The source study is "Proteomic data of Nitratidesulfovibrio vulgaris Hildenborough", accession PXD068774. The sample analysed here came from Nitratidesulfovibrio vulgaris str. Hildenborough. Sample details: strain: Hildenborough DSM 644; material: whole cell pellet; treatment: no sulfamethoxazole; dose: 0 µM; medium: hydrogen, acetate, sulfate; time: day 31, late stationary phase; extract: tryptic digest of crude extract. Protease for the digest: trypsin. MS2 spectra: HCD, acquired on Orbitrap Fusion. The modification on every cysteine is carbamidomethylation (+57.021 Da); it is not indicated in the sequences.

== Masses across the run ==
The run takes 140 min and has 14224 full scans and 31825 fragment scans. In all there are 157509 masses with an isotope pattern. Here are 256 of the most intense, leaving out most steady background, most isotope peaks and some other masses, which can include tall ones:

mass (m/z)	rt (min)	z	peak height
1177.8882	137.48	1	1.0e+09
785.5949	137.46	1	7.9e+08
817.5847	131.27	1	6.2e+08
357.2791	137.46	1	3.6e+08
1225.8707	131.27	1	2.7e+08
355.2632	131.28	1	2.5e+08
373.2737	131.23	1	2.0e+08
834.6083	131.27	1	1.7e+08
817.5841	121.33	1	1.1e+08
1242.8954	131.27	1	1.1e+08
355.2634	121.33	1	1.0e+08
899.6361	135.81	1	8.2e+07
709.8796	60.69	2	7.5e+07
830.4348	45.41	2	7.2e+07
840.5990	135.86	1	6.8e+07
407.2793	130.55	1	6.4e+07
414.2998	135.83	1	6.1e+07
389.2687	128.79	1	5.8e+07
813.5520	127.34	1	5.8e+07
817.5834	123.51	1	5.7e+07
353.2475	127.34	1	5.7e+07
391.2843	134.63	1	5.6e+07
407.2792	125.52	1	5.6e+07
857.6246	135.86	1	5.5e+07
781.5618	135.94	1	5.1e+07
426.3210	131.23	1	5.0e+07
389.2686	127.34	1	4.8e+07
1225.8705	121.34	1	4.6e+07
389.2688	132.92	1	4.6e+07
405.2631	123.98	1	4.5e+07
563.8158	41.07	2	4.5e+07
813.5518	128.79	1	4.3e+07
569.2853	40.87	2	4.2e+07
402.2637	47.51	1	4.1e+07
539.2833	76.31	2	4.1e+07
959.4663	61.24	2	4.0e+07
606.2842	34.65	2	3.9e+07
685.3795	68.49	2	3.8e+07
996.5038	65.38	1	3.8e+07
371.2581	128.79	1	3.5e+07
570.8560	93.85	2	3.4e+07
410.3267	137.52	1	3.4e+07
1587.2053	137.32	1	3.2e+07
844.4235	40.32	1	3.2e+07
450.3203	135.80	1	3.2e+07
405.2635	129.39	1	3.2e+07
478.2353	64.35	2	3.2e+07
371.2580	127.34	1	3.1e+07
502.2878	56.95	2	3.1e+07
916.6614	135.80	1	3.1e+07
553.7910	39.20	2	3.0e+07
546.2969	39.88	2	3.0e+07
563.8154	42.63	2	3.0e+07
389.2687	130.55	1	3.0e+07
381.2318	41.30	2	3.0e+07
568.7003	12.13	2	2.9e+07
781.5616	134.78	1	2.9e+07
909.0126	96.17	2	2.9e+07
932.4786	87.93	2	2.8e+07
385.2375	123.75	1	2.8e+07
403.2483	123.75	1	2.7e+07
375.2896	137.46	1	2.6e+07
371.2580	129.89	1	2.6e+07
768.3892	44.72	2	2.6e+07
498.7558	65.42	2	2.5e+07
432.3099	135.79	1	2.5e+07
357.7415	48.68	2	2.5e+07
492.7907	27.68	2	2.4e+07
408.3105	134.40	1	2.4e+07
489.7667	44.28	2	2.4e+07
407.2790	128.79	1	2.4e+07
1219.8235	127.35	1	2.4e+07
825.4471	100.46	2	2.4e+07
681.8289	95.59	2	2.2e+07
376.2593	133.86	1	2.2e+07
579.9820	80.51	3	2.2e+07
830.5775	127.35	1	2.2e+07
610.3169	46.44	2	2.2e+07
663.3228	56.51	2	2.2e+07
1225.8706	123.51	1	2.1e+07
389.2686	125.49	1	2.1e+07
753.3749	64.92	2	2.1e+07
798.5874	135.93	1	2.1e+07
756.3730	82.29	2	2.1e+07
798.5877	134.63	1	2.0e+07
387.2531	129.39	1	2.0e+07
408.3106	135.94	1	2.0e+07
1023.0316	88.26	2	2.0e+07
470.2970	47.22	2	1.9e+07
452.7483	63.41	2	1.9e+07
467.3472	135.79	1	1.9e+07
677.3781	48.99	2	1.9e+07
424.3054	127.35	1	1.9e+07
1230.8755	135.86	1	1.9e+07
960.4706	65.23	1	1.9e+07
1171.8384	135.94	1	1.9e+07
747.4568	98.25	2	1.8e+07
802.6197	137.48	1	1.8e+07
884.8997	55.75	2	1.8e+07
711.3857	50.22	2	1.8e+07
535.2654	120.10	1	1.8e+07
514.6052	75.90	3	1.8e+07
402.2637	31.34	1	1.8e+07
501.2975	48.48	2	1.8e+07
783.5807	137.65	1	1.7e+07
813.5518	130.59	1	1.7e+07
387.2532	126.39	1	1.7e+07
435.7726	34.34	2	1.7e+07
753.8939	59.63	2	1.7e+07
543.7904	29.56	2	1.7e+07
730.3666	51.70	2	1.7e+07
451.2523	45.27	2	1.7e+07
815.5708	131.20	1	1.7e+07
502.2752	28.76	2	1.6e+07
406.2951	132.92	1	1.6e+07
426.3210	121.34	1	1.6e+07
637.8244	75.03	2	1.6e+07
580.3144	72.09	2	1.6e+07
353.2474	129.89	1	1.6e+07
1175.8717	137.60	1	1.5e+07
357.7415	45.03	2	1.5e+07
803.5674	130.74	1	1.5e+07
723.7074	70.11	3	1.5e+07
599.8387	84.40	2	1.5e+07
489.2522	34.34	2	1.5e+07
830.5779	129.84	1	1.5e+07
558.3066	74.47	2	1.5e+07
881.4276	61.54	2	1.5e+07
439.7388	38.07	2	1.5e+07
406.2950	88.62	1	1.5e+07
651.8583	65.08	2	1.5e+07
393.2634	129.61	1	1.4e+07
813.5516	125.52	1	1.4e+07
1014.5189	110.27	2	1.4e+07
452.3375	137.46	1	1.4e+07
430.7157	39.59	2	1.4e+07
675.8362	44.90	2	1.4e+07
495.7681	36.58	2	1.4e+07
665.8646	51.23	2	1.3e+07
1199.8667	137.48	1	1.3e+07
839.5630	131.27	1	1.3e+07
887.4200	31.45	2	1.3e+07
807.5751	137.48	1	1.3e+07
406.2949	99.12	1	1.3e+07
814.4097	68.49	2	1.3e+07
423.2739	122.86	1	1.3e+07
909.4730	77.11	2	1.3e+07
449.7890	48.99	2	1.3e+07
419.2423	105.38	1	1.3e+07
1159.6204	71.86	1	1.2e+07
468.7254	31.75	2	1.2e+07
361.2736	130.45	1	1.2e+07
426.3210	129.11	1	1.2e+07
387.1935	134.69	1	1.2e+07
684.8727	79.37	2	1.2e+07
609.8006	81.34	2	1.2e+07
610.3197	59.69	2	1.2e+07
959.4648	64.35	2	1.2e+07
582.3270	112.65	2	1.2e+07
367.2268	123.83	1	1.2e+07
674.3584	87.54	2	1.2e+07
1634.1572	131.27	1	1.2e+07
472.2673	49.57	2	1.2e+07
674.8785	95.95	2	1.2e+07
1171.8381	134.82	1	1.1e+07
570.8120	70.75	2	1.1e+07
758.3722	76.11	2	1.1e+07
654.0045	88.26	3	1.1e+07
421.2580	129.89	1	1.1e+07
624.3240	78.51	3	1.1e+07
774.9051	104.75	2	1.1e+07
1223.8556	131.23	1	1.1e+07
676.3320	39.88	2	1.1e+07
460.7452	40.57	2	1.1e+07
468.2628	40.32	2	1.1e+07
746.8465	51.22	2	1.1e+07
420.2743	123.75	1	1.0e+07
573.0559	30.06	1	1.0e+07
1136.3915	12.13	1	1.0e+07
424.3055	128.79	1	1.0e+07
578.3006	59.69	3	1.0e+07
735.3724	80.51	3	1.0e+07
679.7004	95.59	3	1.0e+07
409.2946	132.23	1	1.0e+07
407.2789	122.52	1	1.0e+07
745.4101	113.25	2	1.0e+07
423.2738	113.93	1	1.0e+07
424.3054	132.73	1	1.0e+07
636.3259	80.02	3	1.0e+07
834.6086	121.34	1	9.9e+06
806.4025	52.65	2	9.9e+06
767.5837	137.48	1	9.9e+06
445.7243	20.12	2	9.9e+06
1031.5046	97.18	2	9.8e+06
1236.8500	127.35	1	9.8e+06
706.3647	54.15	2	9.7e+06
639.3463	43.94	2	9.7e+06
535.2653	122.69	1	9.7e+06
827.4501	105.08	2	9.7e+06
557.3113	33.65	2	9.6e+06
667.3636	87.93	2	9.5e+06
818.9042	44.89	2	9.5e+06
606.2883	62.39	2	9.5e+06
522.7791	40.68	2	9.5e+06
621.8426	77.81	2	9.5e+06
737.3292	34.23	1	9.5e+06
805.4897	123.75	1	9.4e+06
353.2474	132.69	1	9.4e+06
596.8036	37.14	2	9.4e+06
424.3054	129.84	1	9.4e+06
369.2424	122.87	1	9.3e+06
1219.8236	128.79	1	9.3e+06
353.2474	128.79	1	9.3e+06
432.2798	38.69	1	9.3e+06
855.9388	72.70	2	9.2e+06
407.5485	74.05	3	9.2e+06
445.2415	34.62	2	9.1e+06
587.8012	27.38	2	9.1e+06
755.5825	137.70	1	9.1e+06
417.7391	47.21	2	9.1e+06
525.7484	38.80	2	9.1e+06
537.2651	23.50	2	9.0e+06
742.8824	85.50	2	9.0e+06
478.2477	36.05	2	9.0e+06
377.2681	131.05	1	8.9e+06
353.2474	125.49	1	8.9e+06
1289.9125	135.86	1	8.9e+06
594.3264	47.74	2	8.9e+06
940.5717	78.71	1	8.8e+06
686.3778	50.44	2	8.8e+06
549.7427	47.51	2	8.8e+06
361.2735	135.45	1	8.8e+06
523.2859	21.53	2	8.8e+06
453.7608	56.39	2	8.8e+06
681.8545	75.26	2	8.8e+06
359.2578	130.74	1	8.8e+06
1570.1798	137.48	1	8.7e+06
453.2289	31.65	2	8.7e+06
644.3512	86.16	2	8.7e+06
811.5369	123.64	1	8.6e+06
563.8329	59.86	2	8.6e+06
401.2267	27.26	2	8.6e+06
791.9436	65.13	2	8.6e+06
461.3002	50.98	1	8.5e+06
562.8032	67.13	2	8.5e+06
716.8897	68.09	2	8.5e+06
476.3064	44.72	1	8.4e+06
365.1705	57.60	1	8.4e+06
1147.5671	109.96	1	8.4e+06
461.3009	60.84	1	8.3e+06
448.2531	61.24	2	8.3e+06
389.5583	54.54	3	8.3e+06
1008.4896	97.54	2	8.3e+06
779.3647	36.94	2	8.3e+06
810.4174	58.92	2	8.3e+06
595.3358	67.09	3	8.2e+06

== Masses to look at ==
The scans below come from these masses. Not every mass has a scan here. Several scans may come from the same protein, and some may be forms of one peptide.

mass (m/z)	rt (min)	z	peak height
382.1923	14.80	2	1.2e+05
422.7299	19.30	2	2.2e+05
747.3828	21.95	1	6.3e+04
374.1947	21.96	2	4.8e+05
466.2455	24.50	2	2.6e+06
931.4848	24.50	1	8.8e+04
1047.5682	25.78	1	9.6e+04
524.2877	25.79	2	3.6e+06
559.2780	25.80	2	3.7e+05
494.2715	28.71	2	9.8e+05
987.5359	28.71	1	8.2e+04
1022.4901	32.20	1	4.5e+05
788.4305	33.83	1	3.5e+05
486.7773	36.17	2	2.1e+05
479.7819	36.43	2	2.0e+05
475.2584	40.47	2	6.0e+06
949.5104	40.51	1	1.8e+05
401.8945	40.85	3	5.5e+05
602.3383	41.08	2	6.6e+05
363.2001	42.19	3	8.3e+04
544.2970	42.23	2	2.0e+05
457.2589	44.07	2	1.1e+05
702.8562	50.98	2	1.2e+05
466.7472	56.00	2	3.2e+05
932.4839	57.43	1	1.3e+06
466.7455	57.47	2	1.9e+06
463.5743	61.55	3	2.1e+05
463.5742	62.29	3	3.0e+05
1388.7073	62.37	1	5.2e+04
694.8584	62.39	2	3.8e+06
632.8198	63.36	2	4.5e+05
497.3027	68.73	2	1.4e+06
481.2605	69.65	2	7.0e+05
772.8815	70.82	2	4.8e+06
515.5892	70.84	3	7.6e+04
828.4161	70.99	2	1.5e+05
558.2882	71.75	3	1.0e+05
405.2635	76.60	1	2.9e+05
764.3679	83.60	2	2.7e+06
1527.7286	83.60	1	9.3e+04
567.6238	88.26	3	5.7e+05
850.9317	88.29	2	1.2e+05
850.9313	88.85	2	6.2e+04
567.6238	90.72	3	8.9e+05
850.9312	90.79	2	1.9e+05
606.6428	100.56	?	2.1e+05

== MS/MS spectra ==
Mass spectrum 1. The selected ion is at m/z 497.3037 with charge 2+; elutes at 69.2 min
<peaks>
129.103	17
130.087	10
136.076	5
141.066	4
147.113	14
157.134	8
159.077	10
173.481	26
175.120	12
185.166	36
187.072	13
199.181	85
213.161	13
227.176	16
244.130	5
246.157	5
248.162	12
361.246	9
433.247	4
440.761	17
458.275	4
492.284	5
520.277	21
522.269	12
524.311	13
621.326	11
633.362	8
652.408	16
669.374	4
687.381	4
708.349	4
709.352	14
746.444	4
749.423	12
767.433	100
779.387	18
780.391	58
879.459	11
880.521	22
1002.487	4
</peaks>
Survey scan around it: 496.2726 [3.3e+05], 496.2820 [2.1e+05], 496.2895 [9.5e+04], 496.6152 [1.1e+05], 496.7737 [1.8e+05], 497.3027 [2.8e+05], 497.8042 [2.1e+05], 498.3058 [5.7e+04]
Annotated peaks:
y1-H2O+ 129.10
y1-NH3+ 130.09
imm. Y 136.08
y1+ 147.11
a2+ 199.18
b2+ 227.18
int DK 244.13
y2+ 248.16
y3+ 361.25
y7++ 440.76
int IDKY 520.28
y4+ 524.31
b5+ 633.36
y5+ 652.41
b6+ 746.44
y6-H2O+ 749.42
y6+ 767.43
y7+ 880.52
Best candidate: LIDKYLTK (near certain, 99%)
Source protein: ATP synthase subunit b (atpF, Q72E00)

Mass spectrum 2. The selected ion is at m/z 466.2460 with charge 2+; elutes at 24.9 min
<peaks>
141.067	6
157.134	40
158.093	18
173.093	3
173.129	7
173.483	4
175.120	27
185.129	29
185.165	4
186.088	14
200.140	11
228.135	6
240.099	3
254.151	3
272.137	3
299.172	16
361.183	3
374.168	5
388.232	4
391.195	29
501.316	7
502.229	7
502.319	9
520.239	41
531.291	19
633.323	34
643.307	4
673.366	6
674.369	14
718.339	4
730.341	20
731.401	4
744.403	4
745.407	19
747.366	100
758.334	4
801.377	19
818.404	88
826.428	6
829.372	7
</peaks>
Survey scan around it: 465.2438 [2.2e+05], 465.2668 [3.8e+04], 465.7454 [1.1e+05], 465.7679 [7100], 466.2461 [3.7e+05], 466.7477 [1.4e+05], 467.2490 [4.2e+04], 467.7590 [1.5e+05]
Annotated peaks:
a2+ 157.13
y1-NH3+ 158.09
y1+ 175.12
b2+ 185.13
int AN 186.09
int NL-CO 200.14
int NL 228.14
b3+ 299.17
y3-NH3+ 374.17
y3+ 391.20
y4-H2O+ 502.23
y4+ 520.24
y5+ 633.32
y6-NH3+ 730.34
y6+ 747.37
y7-NH3+ 801.38
y7+ 818.40
Best candidate: IANLESER (near certain, 99%)
Source protein: ATP synthase subunit b (atpF, Q72E00)

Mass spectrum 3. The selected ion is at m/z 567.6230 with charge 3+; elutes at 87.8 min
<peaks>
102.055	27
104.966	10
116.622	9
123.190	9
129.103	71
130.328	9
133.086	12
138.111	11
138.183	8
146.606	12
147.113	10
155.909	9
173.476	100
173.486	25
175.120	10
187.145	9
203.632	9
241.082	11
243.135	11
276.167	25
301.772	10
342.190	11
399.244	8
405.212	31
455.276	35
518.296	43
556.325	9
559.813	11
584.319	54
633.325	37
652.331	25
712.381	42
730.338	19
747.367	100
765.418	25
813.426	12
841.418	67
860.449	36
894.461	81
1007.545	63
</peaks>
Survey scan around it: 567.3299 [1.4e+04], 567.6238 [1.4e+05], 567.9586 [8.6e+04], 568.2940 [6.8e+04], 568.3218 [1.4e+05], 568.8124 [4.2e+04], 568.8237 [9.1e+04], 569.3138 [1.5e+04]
Annotated peaks:
imm. E 102.06
y1+ 175.12
int IE 243.14
y2+ 276.17
b3+ 342.19
y3+ 405.21
b4+ 455.28
y4+ 518.30
a5+ 556.33
b5+ 584.32
y5+ 633.33
b6+ 712.38
y6-NH3+ 730.34
y6+ 747.37
a7+ 813.43
b7+ 841.42
y7+ 860.45
Best candidate: RQGIEQELNDLETR (near certain, 99%)
Source protein: ATP synthase subunit b (atpF, Q72E00)
Likely co-fragmented peptide: KLELGFSVDK/2 at m/z 568.32, with y1+ 147.11, y6+ 652.33, y7+ 765.42, y8+ 894.46, y9+ 1007.55

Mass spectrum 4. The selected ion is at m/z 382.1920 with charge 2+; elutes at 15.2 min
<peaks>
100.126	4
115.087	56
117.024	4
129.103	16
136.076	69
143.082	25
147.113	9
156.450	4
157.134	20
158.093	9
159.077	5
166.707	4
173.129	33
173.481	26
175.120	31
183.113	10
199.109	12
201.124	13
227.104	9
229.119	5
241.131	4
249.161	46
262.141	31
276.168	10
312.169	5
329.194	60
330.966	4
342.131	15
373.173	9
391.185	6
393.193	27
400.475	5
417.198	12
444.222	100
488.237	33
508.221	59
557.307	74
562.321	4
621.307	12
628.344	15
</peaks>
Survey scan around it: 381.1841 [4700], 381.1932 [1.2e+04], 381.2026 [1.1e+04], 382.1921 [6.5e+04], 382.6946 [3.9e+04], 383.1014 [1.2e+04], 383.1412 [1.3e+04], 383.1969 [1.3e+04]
Annotated peaks:
a2+ 115.09
b2+ 143.08
y1-NH3+ 158.09
y1+ 175.12
y3-CH4SO+ 329.19
y3+ 393.19
y4-CH4SO+ 444.22
y4+ 508.22
y5-CH4SO+ 557.31
y5+ 621.31
y6-CH4SO+ 628.34
Best candidate: AAIDAM[Oxidation]R (very likely, 95%)
Source protein: ATP synthase subunit b (atpF, Q72E00)

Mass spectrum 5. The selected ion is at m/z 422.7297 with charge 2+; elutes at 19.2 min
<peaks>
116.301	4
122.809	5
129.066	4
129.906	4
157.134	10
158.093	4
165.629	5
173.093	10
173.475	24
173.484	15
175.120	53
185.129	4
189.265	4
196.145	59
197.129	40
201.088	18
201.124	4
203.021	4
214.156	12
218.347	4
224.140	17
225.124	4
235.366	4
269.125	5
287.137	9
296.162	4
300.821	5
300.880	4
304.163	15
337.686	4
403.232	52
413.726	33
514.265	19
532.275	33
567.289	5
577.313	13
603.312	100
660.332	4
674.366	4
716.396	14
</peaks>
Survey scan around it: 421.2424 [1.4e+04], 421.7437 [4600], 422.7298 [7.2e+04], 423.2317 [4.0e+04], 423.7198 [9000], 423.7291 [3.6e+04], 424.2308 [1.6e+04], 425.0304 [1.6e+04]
Annotated peaks:
int LA-CO 157.13
y1-NH3+ 158.09
int AE-CO 173.09
y1+ 175.12
int LA 185.13
int AE 201.09
a2+ 214.16
b2-H2O+ 224.14
b2-NH3+ 225.12
y2-NH3+ 287.14
b3-NH3+ 296.16
y2+ 304.16
y3+ 403.23
p-H2O++ 413.73
y4-H2O+ 514.27
y4+ 532.28
y5+ 603.31
y6+ 716.40
Best candidate: QLAEVER (near certain, 99%)
Source protein: ATP synthase subunit b (atpF, Q72E00)

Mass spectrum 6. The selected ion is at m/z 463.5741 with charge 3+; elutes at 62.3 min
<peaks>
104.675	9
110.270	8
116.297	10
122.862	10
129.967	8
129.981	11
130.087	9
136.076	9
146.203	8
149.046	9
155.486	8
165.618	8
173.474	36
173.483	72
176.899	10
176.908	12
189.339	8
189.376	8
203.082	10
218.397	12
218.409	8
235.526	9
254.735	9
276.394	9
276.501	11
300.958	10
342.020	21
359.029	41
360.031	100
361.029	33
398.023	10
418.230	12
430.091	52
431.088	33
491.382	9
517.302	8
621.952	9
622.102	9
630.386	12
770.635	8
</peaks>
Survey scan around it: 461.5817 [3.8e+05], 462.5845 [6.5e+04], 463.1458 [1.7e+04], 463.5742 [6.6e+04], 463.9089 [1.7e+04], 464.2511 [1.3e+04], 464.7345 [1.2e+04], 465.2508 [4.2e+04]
Annotated peaks:
y1-NH3+ 130.09
y4+ 418.23
y5+ 517.30
y6+ 630.39
Best candidate: AQMADEIIVAAEK (very likely, 90%)
Source protein: ATP synthase subunit b (atpF, Q72E00)

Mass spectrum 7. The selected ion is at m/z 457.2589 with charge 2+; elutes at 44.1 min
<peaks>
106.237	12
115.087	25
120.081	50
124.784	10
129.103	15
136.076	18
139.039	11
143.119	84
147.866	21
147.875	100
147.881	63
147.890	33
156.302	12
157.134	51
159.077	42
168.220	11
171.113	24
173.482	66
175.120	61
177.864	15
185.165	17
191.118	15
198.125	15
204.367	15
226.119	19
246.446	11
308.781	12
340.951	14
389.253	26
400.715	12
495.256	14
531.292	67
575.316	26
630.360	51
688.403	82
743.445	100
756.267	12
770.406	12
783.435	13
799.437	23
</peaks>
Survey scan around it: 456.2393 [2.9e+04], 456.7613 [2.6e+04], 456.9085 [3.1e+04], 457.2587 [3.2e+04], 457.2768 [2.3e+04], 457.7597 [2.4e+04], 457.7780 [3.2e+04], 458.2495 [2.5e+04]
Annotated peaks:
y1+ 175.12
a2+ 198.13
b2+ 226.12
y3+ 389.25
y5+ 575.32
y6+ 688.40
y7-NH3+ 799.44
Best candidate: PQLADLTR (very likely, 95%)
Source protein: Tetratricopeptide TPR_2 repeat protein (DVU_2211, Q729Y6)

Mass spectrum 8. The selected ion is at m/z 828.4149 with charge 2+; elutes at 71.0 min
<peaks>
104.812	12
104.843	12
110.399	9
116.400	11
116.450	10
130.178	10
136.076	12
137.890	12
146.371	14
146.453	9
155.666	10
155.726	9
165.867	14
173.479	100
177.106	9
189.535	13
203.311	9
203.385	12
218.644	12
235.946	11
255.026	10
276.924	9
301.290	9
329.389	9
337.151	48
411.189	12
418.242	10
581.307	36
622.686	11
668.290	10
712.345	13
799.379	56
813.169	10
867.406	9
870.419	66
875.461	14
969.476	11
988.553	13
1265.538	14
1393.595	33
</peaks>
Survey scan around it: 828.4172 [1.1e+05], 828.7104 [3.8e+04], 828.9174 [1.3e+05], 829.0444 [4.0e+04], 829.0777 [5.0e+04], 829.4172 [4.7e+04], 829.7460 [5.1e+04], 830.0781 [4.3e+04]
Annotated peaks:
b4+ 411.19
b6+ 668.29
y7+ 875.46
y8+ 988.55
Best candidate: [Gln->pyro-Glu]-QGIEQELNDLETRK (toss-up, 60%)
Source protein: ATP synthase subunit b (atpF, Q72E00), if the peptide is right

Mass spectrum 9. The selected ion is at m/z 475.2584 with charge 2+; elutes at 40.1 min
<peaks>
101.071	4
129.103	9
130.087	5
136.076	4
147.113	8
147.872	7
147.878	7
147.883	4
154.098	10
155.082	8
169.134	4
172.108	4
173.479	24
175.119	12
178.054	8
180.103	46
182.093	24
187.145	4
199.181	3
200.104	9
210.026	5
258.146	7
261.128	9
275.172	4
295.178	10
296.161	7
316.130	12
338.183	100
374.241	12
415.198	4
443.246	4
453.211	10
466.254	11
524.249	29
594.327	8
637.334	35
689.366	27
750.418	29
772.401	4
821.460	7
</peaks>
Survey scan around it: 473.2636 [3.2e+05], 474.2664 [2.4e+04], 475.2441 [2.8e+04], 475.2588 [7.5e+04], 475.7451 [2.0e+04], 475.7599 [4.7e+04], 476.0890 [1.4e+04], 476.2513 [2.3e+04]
Annotated peaks:
a1+ 101.07
imm. Y 136.08
a2+ 172.11
y1+ 175.12
b2-H2O+ 182.09
b2+ 200.10
b3-H2O+ 295.18
b3-NH3+ 296.16
y2+ 338.18
y3+ 453.21
p-H2O++ 466.25
y4+ 524.25
b6-H2O+ 594.33
y5+ 637.33
y6+ 750.42
y7+ 821.46
Best candidate: QAILADYR (near certain, 99%)
Source protein: ATP synthase subunit b (atpF, Q72E00)

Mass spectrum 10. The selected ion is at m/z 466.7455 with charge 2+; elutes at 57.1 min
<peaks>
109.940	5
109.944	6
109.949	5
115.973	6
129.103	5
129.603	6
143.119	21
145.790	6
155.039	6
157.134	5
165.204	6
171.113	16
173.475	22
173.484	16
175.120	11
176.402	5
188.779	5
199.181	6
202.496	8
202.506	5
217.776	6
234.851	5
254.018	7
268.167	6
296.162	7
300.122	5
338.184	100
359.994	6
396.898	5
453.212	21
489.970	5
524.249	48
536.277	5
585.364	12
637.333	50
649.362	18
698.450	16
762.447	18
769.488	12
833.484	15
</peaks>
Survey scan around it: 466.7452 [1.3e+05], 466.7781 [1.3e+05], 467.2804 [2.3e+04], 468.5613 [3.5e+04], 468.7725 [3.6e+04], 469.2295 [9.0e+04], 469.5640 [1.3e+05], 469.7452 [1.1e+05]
Against scan 9, the neutral mass is about 17.03 Da lighter. The peaks in common include scan 9's y1+, y2+, y3+, y4+ and y5+.
Annotated peaks:
y1+ 175.12
a3+ 268.17
b3+ 296.16
y2+ 338.18
y3+ 453.21
y4+ 524.25
y5+ 637.33
Best candidate: [Gln->pyro-Glu]-QAILADYR (near certain, 99%)
Source protein: ATP synthase subunit b (atpF, Q72E00)
Likely co-fragmented peptide: VALLM[Oxidation]IEK/2 at m/z 466.78, with b2+ 171.11, y4+ 536.28, y5+ 649.36, y6+ 762.45, y7+ 833.48

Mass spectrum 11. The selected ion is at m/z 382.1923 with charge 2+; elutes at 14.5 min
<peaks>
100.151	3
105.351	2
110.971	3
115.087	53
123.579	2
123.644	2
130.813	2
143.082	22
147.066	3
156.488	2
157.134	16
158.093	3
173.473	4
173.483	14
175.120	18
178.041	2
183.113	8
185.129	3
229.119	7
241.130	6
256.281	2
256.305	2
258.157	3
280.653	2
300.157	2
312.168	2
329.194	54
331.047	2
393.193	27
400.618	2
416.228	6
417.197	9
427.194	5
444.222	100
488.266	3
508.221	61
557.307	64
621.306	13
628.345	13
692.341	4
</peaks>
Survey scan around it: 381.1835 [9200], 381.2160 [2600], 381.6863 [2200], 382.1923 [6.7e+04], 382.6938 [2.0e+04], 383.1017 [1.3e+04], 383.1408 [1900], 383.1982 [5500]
The same precursor as scan 4. The peaks in common include scan 4's b2+, y1+, y3+, y4+ and y5+.
Annotated peaks:
a2+ 115.09
b2+ 143.08
y1-NH3+ 158.09
y1+ 175.12
y2-CH4SO+ 258.16
int AID 300.16
y3-CH4SO+ 329.19
y3+ 393.19
y4-CH4SO+ 444.22
y4+ 508.22
y5-CH4SO+ 557.31
y5+ 621.31
y6-CH4SO+ 628.35
y6+ 692.34
Best candidate: AAIDAM[Oxidation]R (very likely, 95%)
Source protein: ATP synthase subunit b (atpF, Q72E00)

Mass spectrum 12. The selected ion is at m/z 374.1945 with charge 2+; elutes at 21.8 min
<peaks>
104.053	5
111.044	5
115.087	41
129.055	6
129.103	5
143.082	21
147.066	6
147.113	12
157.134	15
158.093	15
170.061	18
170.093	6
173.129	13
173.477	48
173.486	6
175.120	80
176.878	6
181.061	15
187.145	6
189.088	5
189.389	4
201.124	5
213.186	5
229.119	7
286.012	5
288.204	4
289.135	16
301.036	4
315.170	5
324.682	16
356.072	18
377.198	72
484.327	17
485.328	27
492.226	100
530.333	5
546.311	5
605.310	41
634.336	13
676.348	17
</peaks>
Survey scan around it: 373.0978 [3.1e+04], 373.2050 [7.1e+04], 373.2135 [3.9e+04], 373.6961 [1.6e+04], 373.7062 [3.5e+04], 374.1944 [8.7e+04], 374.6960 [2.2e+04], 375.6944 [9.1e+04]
Against scan 4, the neutral mass is about 16.00 Da lighter. Recurring here: scan 4's b2+ and y1+. Shifted by that mass: that scan's y3+ to 377.20, y4+ to 492.23, y5+ to 605.31.
Annotated peaks:
imm. M 104.05
a2+ 115.09
b2+ 143.08
y1-NH3+ 158.09
y1+ 175.12
int ID-CO 201.12
int ID 229.12
y2-NH3+ 289.14
y3+ 377.20
y4+ 492.23
y5+ 605.31
y6+ 676.35
Best candidate: AAIDAMR (very likely, 95%)
Source protein: ATP synthase subunit b (atpF, Q72E00)

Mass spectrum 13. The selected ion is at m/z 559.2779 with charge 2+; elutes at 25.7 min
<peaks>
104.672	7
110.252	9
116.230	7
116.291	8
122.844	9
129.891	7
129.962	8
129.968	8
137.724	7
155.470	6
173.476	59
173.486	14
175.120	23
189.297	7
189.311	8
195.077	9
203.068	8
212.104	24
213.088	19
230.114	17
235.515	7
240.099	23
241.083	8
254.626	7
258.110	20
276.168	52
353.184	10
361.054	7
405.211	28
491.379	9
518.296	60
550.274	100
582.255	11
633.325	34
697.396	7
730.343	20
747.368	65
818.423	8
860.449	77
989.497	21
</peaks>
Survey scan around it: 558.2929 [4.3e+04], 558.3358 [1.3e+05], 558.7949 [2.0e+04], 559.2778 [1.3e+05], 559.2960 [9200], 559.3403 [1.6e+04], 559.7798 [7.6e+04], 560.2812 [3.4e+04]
Relative to scan 3, the neutral mass is about 583.31 Da lighter. Shared peaks include scan 3's y1+, y2+, y3+, y4+, y5+, y6+ and y7+. Moved by the same mass: scan 3's b7+ to 258.11 (b2+ here).
Annotated peaks:
y1+ 175.12
a2+ 230.11
b2-H2O+ 240.10
b2-NH3+ 241.08
b2+ 258.11
y2+ 276.17
b3-H2O+ 353.18
y3+ 405.21
y4+ 518.30
p-H2O++ 550.27
b5-H2O+ 582.26
y5+ 633.33
y6-NH3+ 730.34
y6+ 747.37
y7+ 860.45
y8+ 989.50
Best candidate: QELNDLETR (near certain, 99%)
Source protein: ATP synthase subunit b (atpF, Q72E00)

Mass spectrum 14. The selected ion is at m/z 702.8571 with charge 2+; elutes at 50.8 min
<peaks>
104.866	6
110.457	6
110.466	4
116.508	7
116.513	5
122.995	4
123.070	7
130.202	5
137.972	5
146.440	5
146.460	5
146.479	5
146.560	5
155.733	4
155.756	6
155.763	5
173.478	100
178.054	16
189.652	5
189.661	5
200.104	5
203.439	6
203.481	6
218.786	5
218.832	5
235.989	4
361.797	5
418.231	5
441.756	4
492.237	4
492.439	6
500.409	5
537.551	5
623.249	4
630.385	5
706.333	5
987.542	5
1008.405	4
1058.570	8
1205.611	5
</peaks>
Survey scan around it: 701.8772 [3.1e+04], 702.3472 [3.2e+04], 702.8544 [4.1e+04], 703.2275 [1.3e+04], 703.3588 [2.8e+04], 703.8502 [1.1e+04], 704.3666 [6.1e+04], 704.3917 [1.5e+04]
Annotated peaks:
b2+ 200.10
y4+ 418.23
y6+ 630.39
y9+ 987.54
y10+ 1058.57
y11+ 1205.61
Best candidate: AQM[Oxidation]ADEIIVAAEK (very likely, 90%)
Source protein: ATP synthase subunit b (atpF, Q72E00)

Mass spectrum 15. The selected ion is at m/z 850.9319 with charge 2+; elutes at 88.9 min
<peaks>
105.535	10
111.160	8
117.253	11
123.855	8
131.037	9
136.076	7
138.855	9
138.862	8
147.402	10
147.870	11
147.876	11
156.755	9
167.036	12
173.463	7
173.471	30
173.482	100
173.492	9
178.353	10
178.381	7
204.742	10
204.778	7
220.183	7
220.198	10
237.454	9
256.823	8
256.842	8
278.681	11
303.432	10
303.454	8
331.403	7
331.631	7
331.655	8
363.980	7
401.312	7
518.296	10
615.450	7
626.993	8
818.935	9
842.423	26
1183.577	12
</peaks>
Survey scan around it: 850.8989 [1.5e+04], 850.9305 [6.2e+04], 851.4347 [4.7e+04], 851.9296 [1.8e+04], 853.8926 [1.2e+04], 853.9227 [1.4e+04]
Annotated peaks:
y4+ 518.30
p-NH3++ 842.42
b10+ 1183.58
Best candidate: RQGIEQELNDLETR (toss-up, 60%)
Source protein: ATP synthase subunit b (atpF, Q72E00), if the peptide is right

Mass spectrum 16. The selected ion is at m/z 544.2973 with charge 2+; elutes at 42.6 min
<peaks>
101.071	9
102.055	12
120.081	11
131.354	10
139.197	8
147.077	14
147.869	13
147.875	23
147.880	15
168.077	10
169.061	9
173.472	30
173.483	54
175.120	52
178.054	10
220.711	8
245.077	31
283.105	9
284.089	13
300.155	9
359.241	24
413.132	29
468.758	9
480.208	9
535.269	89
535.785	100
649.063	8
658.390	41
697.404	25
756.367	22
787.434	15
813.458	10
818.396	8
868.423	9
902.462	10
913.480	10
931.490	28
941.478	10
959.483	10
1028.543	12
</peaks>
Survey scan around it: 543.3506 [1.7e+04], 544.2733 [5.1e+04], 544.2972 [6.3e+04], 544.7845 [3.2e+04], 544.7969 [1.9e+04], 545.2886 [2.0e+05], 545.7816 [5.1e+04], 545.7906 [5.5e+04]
Annotated peaks:
imm. E 102.06
y1+ 175.12
p-NH3++ 535.79
b6+ 697.40
b8+ 913.48
y8+ 931.49
Best candidate: RIANLESER (near certain, 98%)
Source protein: ATP synthase subunit b (atpF, Q72E00)

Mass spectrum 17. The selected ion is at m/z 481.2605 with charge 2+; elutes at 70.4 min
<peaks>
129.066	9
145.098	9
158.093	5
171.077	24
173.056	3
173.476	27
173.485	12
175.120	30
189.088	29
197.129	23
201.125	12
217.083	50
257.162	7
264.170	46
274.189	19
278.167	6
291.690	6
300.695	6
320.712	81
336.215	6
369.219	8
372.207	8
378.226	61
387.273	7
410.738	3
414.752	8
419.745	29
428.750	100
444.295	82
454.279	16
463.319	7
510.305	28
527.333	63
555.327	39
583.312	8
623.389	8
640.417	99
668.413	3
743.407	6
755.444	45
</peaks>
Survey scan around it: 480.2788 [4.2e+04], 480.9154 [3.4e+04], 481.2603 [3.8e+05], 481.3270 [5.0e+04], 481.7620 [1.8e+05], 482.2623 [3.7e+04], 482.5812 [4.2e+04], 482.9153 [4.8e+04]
Annotated peaks:
y1-NH3+ 158.09
y1+ 175.12
b2-CH4SO+ 197.13
y2-NH3+ 257.16
y2+ 274.19
y3+ 387.27
y4+ 444.30
Best candidate: LM[Oxidation]ADAGIVR (very likely, 90%)
Source protein: DNA-3-methyladenine glycosylase I (tag, Q72F58)

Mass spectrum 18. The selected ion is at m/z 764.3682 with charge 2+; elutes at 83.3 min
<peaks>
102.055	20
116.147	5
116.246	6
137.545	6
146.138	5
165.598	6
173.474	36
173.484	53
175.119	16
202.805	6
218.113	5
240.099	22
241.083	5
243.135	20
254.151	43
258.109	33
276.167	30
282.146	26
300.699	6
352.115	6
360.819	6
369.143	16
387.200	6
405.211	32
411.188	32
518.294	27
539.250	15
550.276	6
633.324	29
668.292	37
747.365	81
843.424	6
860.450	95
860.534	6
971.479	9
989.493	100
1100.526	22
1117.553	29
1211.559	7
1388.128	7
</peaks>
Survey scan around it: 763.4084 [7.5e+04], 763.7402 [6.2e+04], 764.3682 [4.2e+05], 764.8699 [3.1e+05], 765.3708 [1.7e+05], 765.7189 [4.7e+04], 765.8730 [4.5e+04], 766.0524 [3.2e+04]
Compared with scan 3, the neutral mass is about 173.13 Da lighter. Shared peaks include scan 3's y1+, y2+, y3+, y4+, y5+, y6+ and y7+. Shifted by that mass: scan 3's b4+ to 282.15 (b3+ here), b5+ to 411.19 (b4+ here), b6+ to 539.25 (b5+ here), b7+ to 668.29 (b6+ here).
Annotated peaks:
imm. E 102.06
y1+ 175.12
int EQ-H2O 240.10
int IE 243.14
a3+ 254.15
int EQ 258.11
y2+ 276.17
b3+ 282.15
y3-H2O+ 387.20
y3+ 405.21
b4+ 411.19
y4+ 518.29
b5+ 539.25
y9-H2O++ 550.28
y5+ 633.32
b6+ 668.29
y6+ 747.37
y7-NH3+ 843.42
y7+ 860.45
y8-H2O+ 971.48
y8+ 989.49
y9-NH3+ 1100.53
y9+ 1117.55
Best candidate: [Gln->pyro-Glu]-QGIEQELNDLETR (near certain, 99%)
Source protein: ATP synthase subunit b (atpF, Q72E00)

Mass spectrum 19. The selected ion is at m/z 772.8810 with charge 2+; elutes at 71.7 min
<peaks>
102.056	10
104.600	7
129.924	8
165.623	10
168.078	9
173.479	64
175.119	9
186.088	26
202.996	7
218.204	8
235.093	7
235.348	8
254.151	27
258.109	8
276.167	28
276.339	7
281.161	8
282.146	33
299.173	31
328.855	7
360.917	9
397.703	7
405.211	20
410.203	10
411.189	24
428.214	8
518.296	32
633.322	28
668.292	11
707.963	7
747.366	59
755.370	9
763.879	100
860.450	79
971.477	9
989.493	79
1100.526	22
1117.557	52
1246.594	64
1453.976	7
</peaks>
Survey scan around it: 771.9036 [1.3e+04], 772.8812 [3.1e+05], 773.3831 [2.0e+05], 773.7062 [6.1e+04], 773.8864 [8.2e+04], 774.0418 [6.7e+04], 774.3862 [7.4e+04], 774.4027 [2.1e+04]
Against scan 18, the neutral mass is about 17.03 Da heavier. Shared peaks include that scan's y2+, y3+, y4+, y5+, y6+, y7+, y8+ and y9+. Moved by the same mass: that scan's b3+ to 299.17, b4+ to 428.21.
Annotated peaks:
imm. E 102.06
b2-H2O+ 168.08
y1+ 175.12
b2+ 186.09
int EQ 258.11
y2+ 276.17
b3-H2O+ 281.16
b3-NH3+ 282.15
b3+ 299.17
y3+ 405.21
b4-H2O+ 410.20
b4-NH3+ 411.19
b4+ 428.21
y4+ 518.30
y5+ 633.32
b6-NH3+ 668.29
y6+ 747.37
p-H2O++ 763.88
y7+ 860.45
y8-H2O+ 971.48
y8+ 989.49
y9-NH3+ 1100.53
y9+ 1117.56
y10+ 1246.59
Best candidate: QGIEQELNDLETR (near certain, 99%)
Source protein: ATP synthase subunit b (atpF, Q72E00)

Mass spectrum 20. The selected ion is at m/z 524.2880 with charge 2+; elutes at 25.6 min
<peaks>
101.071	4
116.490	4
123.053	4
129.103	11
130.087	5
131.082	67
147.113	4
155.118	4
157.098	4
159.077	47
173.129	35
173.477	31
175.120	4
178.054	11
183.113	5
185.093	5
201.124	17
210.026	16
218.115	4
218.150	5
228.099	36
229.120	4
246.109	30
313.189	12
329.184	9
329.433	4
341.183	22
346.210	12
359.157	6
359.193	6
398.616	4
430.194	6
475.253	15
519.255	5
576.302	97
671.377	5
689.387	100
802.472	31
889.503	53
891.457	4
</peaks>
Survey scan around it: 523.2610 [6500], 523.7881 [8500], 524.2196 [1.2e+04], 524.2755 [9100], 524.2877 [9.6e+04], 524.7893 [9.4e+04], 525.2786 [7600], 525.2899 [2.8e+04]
Annotated peaks:
imm. Q 101.07
y1-H2O+ 129.10
y1-NH3+ 130.09
a2+ 131.08
y1+ 147.11
b2+ 159.08
y2-NH3+ 201.12
a3+ 218.12
y2+ 218.15
b3-H2O+ 228.10
b3+ 246.11
y3-NH3+ 329.18
b4-H2O+ 341.18
y3+ 346.21
int TEQ 359.16
b4+ 359.19
int TEQA 430.19
y4+ 475.25
y5+ 576.30
y6-H2O+ 671.38
y6+ 689.39
y7+ 802.47
y8+ 889.50
Best candidate: SASLITEQAK (near certain, 99%)
Source protein: ATP synthase subunit b (atpF, Q72E00)

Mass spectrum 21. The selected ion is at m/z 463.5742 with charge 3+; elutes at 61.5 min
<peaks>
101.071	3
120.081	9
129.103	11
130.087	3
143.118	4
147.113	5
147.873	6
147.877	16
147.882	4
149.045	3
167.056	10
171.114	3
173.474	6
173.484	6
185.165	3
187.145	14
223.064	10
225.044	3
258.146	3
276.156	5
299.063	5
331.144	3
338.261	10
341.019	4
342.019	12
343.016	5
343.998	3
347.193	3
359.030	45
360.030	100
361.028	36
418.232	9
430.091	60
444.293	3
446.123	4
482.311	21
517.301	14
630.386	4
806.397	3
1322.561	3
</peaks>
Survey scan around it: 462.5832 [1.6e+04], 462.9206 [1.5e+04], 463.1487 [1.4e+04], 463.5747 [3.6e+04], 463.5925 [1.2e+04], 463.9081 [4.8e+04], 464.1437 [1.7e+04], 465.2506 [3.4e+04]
Same precursor as scan 6. Recurring here: that scan's y4+, y5+ and y6+.
Annotated peaks:
imm. Q 101.07
y1-H2O+ 129.10
y1-NH3+ 130.09
y1+ 147.11
y2-H2O+ 258.15
y2+ 276.16
b3+ 331.14
y3+ 347.19
y4+ 418.23
y5+ 517.30
y6+ 630.39
Best candidate: AQMADEIIVAAEK (very likely, 90%)
Source protein: ATP synthase subunit b (atpF, Q72E00)

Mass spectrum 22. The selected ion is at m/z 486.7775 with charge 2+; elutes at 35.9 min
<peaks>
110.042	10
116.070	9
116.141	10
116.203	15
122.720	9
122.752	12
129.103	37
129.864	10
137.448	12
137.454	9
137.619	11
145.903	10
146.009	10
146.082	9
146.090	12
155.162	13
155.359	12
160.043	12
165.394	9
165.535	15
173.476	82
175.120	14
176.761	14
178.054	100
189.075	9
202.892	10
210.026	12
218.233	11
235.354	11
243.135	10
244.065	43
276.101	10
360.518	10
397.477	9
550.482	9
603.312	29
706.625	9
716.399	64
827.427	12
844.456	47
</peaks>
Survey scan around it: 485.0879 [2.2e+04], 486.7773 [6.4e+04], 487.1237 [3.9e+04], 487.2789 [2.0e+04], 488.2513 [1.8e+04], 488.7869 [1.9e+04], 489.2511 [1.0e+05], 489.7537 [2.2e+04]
Compared with scan 5, this peptide measures about 128.10 Da heavier. Recurring here: that scan's y1+, y5+ and y6+.
Annotated peaks:
y1+ 175.12
y5+ 603.31
y6+ 716.40
y7-NH3+ 827.43
y7+ 844.46
Best candidate: KQLAEVER (near certain, 99%)
Source protein: ATP synthase subunit b (atpF, Q72E00)

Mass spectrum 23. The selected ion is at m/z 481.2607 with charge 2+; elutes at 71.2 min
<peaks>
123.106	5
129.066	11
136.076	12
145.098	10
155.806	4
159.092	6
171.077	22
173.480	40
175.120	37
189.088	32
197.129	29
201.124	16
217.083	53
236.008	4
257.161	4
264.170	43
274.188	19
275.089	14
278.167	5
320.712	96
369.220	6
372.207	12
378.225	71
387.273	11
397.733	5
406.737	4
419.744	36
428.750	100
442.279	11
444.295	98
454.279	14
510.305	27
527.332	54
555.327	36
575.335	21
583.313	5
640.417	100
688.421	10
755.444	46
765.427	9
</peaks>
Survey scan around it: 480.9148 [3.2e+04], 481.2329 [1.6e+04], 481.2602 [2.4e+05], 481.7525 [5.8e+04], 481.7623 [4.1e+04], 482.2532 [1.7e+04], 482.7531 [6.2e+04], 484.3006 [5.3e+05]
Same precursor as scan 17. Recurring here: scan 17's y1+, y2+, y3+ and y4+.
Annotated peaks:
y1+ 175.12
b2-CH4SO+ 197.13
y2-NH3+ 257.16
y2+ 274.19
y3+ 387.27
y4+ 444.30
Best candidate: LM[Oxidation]ADAGIVR (very likely, 90%)
Source protein: DNA-3-methyladenine glycosylase I (tag, Q72F58)

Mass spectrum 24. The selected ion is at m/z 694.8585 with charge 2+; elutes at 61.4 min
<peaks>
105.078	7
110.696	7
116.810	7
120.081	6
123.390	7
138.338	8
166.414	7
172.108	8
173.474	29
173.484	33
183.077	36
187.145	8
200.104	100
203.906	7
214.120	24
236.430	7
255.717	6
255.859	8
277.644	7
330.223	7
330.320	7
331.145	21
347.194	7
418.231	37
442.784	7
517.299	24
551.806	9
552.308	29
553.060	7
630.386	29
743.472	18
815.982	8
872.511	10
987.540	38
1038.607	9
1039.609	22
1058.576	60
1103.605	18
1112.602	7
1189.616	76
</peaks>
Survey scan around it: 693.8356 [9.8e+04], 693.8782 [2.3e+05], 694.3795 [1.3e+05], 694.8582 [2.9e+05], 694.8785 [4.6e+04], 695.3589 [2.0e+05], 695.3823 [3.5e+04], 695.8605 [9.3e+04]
Same neutral mass as scan 21, in a different charge state and at about the same time. Shared peaks include that scan's b3+, y3+, y4+, y5+ and y6+.
Annotated peaks:
a2+ 172.11
b2-NH3+ 183.08
b2+ 200.10
b3+ 331.15
y3+ 347.19
y4+ 418.23
y5+ 517.30
y6+ 630.39
y7+ 743.47
y8+ 872.51
y9+ 987.54
y10+ 1058.58
y11+ 1189.62
Best candidate: AQMADEIIVAAEK (near certain, 99%)
Source protein: ATP synthase subunit b (atpF, Q72E00)

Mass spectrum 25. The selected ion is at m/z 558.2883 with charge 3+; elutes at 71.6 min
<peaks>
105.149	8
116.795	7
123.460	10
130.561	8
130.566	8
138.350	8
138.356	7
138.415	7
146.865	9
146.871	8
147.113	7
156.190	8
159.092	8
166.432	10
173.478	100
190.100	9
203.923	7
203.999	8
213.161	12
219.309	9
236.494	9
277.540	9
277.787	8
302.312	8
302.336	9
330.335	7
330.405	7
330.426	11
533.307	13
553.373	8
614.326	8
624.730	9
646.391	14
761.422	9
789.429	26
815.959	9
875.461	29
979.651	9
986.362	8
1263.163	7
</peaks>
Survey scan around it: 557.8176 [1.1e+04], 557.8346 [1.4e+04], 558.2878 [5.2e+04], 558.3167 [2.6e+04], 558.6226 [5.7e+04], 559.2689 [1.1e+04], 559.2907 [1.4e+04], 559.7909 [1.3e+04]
Against scan 19, this peptide measures about 128.10 Da heavier. Moved by the same mass: that scan's y3+ to 533.31 (y4+ here), y4+ to 646.39 (y5+ here), y5+ to 761.42 (y6+ here), y6+ to 875.46 (y7+ here).
Annotated peaks:
y1+ 147.11
y4+ 533.31
y10-H2O++ 614.33
y5+ 646.39
y6+ 761.42
y7+ 875.46
Best candidate: QGIEQELNDLETRK (very likely, 90%)
Source protein: ATP synthase subunit b (atpF, Q72E00)

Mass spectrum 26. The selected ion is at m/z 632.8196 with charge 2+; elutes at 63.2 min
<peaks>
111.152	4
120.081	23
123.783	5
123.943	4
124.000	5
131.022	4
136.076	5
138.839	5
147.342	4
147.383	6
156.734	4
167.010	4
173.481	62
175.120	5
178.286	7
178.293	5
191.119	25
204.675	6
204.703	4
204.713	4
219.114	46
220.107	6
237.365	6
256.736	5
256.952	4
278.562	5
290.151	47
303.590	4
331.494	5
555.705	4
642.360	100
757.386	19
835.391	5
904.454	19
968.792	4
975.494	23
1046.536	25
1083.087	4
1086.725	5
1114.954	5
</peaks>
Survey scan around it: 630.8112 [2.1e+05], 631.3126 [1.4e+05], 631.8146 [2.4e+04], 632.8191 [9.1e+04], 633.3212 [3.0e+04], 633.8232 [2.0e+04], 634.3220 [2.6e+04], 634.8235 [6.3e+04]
Annotated peaks:
imm. F 120.08
y1+ 175.12
a2+ 191.12
b2+ 219.11
b3+ 290.15
y6+ 642.36
y7+ 757.39
y8+ 904.45
y9+ 975.49
y10+ 1046.54
Best candidate: AFAAFDPEAVAR (near certain, 99%)
Source protein: DNA-3-methyladenine glycosylase I (tag, Q72F58)

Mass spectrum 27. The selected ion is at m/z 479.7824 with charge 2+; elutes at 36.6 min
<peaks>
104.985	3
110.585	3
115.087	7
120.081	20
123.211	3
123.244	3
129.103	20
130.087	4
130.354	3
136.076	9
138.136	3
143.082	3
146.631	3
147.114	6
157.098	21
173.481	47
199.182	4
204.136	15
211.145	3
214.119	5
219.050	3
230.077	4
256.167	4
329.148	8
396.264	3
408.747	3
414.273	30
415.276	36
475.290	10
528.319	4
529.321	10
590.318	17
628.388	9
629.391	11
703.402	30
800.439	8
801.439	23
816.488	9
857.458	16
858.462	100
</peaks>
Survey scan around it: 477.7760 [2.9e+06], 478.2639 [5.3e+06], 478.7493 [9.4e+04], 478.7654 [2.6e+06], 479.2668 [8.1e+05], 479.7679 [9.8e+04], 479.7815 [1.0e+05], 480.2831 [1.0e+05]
Annotated peaks:
a2+ 115.09
y1-H2O+ 129.10
y1-NH3+ 130.09
b2+ 143.08
y1+ 147.11
b3+ 256.17
y7++ 408.75
y4+ 475.29
y5+ 590.32
y6+ 703.40
y7+ 816.49
Best candidate: AAIIDKAEK (near certain, 99%)
Source protein: ATP synthase subunit b (atpF, Q72E00)
Likely co-fragmented peptide: VGGDVNPLGK/2 at m/z 478.26, with b2+ 157.10, y2+ 204.14, b3+ 214.12, b4+ 329.15, y4+ 414.27, y5+ 528.32

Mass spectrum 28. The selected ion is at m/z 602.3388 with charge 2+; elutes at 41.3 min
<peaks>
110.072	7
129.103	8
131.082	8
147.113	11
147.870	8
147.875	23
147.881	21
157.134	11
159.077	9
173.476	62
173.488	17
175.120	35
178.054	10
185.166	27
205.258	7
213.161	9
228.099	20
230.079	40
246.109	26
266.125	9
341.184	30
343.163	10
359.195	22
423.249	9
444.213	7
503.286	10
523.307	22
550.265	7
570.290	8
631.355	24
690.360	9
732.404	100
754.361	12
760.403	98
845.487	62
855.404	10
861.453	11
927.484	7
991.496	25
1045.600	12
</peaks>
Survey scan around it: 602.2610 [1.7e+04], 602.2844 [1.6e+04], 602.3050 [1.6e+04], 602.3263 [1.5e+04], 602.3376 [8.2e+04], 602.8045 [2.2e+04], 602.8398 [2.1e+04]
Against scan 20, the neutral mass is about 156.10 Da heavier. Recurring here: that scan's b2+, b3+ and b4+. Shifted by that mass: scan 20's y4+ to 631.36 (y5+ here), y5+ to 732.40 (y6+ here), y6+ to 845.49 (y7+ here), y8+ to 1045.60 (y9+ here).
Annotated peaks:
a2+ 131.08
b2+ 159.08
y1+ 175.12
b3-H2O+ 228.10
b3+ 246.11
b4-H2O+ 341.18
b4+ 359.20
y7++ 423.25
y9++ 523.31
y5+ 631.36
y6+ 732.40
y7+ 845.49
y9+ 1045.60
Best candidate: SASLITEQAKR (near certain, 99%)
Source protein: ATP synthase subunit b (atpF, Q72E00)

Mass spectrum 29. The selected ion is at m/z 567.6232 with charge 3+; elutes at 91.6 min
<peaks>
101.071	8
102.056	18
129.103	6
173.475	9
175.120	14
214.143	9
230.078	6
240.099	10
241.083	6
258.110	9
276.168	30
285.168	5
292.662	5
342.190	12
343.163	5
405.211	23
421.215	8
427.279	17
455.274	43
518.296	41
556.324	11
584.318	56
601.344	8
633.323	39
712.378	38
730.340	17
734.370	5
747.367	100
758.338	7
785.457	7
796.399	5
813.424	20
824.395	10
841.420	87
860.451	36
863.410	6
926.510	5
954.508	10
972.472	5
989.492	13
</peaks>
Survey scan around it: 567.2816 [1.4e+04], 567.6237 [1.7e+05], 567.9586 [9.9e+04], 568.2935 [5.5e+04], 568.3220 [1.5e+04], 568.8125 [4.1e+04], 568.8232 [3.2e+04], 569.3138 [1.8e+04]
Same precursor as scan 3, but 4 min later. Recurring here: that scan's b7+, y1+, y2+, y3+, y4+, y5+, y6+ and y7+.
Annotated peaks:
imm. Q 101.07
imm. E 102.06
y1+ 175.12
int ND 230.08
int EQ-H2O 240.10
int EQ 258.11
y2+ 276.17
b2+ 285.17
b5++ 292.66
b3+ 342.19
int LND 343.16
y3+ 405.21
b7++ 421.22
a4+ 427.28
b4+ 455.27
y4+ 518.30
a5+ 556.32
b5+ 584.32
y5+ 633.32
b6+ 712.38
y6-NH3+ 730.34
y6+ 747.37
a7+ 813.42
b7-NH3+ 824.40
b7+ 841.42
y7+ 860.45
a8+ 926.51
b8+ 954.51
y8-NH3+ 972.47
y8+ 989.49
Best candidate: RQGIEQELNDLETR (near certain, 99%)
Source protein: ATP synthase subunit b (atpF, Q72E00)

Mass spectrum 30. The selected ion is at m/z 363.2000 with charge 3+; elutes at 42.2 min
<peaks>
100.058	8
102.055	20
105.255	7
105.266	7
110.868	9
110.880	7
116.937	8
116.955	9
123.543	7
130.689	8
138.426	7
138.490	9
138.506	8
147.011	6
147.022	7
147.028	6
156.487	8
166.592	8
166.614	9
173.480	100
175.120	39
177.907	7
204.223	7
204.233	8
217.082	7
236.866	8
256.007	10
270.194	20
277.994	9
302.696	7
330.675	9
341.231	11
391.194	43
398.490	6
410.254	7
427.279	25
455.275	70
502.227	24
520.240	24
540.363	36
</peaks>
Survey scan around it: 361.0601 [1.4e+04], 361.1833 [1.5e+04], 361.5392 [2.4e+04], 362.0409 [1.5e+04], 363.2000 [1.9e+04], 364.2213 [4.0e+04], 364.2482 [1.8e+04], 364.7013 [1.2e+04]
Relative to scan 2, this peptide measures about 156.10 Da heavier. Shared peaks include that scan's y1+, y3+ and y4+. Shifted by that mass: that scan's b2+ to 341.23 (b3+ here), b3+ to 455.28 (b4+ here).
Annotated peaks:
imm. E 102.06
y1+ 175.12
b2+ 270.19
b3+ 341.23
y3+ 391.19
a4+ 427.28
b4+ 455.28
y4-H2O+ 502.23
y4+ 520.24
Best candidate: RIANLESER (near certain, 99%)
Source protein: ATP synthase subunit b (atpF, Q72E00)

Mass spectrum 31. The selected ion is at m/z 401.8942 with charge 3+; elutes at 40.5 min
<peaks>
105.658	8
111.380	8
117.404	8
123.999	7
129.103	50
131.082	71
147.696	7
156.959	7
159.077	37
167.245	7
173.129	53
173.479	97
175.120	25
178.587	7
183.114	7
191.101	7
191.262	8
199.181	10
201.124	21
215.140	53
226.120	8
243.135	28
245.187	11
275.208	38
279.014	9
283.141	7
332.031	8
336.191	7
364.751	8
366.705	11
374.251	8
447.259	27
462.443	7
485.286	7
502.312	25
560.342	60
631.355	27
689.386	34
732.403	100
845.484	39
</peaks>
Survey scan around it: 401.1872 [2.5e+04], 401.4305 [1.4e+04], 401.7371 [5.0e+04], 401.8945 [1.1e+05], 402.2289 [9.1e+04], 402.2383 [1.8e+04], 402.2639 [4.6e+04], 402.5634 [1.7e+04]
The same neutral mass as scan 28, at another charge. Recurring here: scan 28's b2+, y1+, y5+, y6+ and y7+.
Annotated peaks:
a2+ 131.08
b2+ 159.08
y1+ 175.12
y6++ 366.71
y3+ 374.25
y4-NH3+ 485.29
y4+ 502.31
y5+ 631.36
y6+ 732.40
y7+ 845.48
Best candidate: SASLITEQAKR (near certain, 99%)
Source protein: ATP synthase subunit b (atpF, Q72E00)

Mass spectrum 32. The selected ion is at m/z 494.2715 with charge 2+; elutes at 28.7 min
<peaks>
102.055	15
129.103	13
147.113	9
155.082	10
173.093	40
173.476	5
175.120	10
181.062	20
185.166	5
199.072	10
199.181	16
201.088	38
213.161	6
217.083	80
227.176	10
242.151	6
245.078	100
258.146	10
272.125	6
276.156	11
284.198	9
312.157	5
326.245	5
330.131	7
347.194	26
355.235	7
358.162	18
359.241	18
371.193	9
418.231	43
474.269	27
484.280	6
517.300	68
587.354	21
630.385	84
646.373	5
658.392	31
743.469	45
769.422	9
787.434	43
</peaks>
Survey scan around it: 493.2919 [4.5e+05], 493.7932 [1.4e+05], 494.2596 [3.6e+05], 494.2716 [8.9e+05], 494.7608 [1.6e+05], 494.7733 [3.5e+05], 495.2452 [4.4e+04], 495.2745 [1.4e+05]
Relative to scan 6, this peptide measures about 401.17 Da lighter. Recurring here: that scan's y4+, y5+ and y6+.
Annotated peaks:
imm. E 102.06
y1-H2O+ 129.10
y1+ 147.11
int AE-CO 173.09
int IV-CO 185.17
int II-CO 199.18
int AE 201.09
int IV 213.16
a2+ 217.08
int II 227.18
int VAA 242.15
b2+ 245.08
y2-H2O+ 258.15
int AAE 272.13
y2+ 276.16
int IVA 284.20
int IIV 326.25
y3+ 347.19
int IVAA 355.24
b3+ 358.16
int VAAE 371.19
y4+ 418.23
y5+ 517.30
y6+ 630.39
y7+ 743.47
Best candidate: DEIIVAAEK (near certain, 99%)
Source protein: ATP synthase subunit b (atpF, Q72E00)

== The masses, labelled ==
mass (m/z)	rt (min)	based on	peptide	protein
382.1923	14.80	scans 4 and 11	AAIDAM[Oxidation]R	atpF
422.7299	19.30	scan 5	QLAEVER	atpF
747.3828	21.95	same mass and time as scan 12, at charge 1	AAIDAMR	atpF
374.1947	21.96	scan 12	AAIDAMR	atpF
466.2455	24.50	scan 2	IANLESER	atpF
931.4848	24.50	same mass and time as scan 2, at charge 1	IANLESER	atpF
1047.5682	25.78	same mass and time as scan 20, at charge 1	SASLITEQAK	atpF
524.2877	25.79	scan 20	SASLITEQAK	atpF
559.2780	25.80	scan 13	QELNDLETR	atpF
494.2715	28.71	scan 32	DEIIVAAEK	atpF
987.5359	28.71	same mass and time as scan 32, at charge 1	DEIIVAAEK	atpF
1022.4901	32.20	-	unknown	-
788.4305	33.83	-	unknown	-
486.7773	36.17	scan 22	KQLAEVER	atpF
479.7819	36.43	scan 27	AAIIDKAEK	atpF
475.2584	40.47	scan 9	QAILADYR	atpF
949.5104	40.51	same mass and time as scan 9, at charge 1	QAILADYR	atpF
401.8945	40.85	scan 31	SASLITEQAKR	atpF
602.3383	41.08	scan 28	SASLITEQAKR	atpF
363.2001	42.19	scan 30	RIANLESER	atpF
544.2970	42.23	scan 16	RIANLESER	atpF
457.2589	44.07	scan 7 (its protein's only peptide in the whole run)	PQLADLTR	Tetratricopeptide TPR_2 repeat protein (Q729Y6) (rests on one peptide)
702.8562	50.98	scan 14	AQM[Oxidation]ADEIIVAAEK	atpF
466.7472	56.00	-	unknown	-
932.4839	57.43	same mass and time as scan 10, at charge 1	[Gln->pyro-Glu]-QAILADYR	atpF
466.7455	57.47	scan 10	[Gln->pyro-Glu]-QAILADYR	atpF
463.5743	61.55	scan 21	AQMADEIIVAAEK	atpF
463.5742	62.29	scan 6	AQMADEIIVAAEK	atpF
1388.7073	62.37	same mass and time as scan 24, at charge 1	AQMADEIIVAAEK	atpF
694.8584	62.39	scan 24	AQMADEIIVAAEK	atpF
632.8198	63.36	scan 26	AFAAFDPEAVAR	tag
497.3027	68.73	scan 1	LIDKYLTK	atpF
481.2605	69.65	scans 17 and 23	LM[Oxidation]ADAGIVR	tag
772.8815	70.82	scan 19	QGIEQELNDLETR	atpF
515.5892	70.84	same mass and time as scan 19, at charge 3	QGIEQELNDLETR	atpF
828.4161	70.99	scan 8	[Gln->pyro-Glu]-QGIEQELNDLETRK (uncertain)	atpF, if the peptide is right
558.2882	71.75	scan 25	QGIEQELNDLETRK	atpF
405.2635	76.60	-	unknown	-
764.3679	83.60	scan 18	[Gln->pyro-Glu]-QGIEQELNDLETR	atpF
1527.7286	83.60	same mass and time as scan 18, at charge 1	[Gln->pyro-Glu]-QGIEQELNDLETR	atpF
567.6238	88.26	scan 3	RQGIEQELNDLETR	atpF
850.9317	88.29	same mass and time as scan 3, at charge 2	RQGIEQELNDLETR	atpF
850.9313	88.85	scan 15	RQGIEQELNDLETR (uncertain)	atpF, if the peptide is right
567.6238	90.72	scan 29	RQGIEQELNDLETR	atpF
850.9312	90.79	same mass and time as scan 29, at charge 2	RQGIEQELNDLETR	atpF
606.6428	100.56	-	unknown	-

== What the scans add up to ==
- Scans 1, 2, 3, 4, 5, 6, 9, 10, 11, 12, 13, 14, 16, 18, 19, 20, 21, 22, 24, 25, 27, 28, 29, 30, 31 and 32: 16 peptides of ATP synthase subunit b (atpF, Q72E00). These scans cover residues 54-68, 73-97, 105-124, 132-151 and 165-172 of its 176 residues. Scans 8 and 15 may belong here too.
- Scans 17, 23 and 26: 2 peptides of DNA-3-methyladenine glycosylase I (tag, Q72F58). These scans cover residues 61-72 and 81-89 of its 191 residues.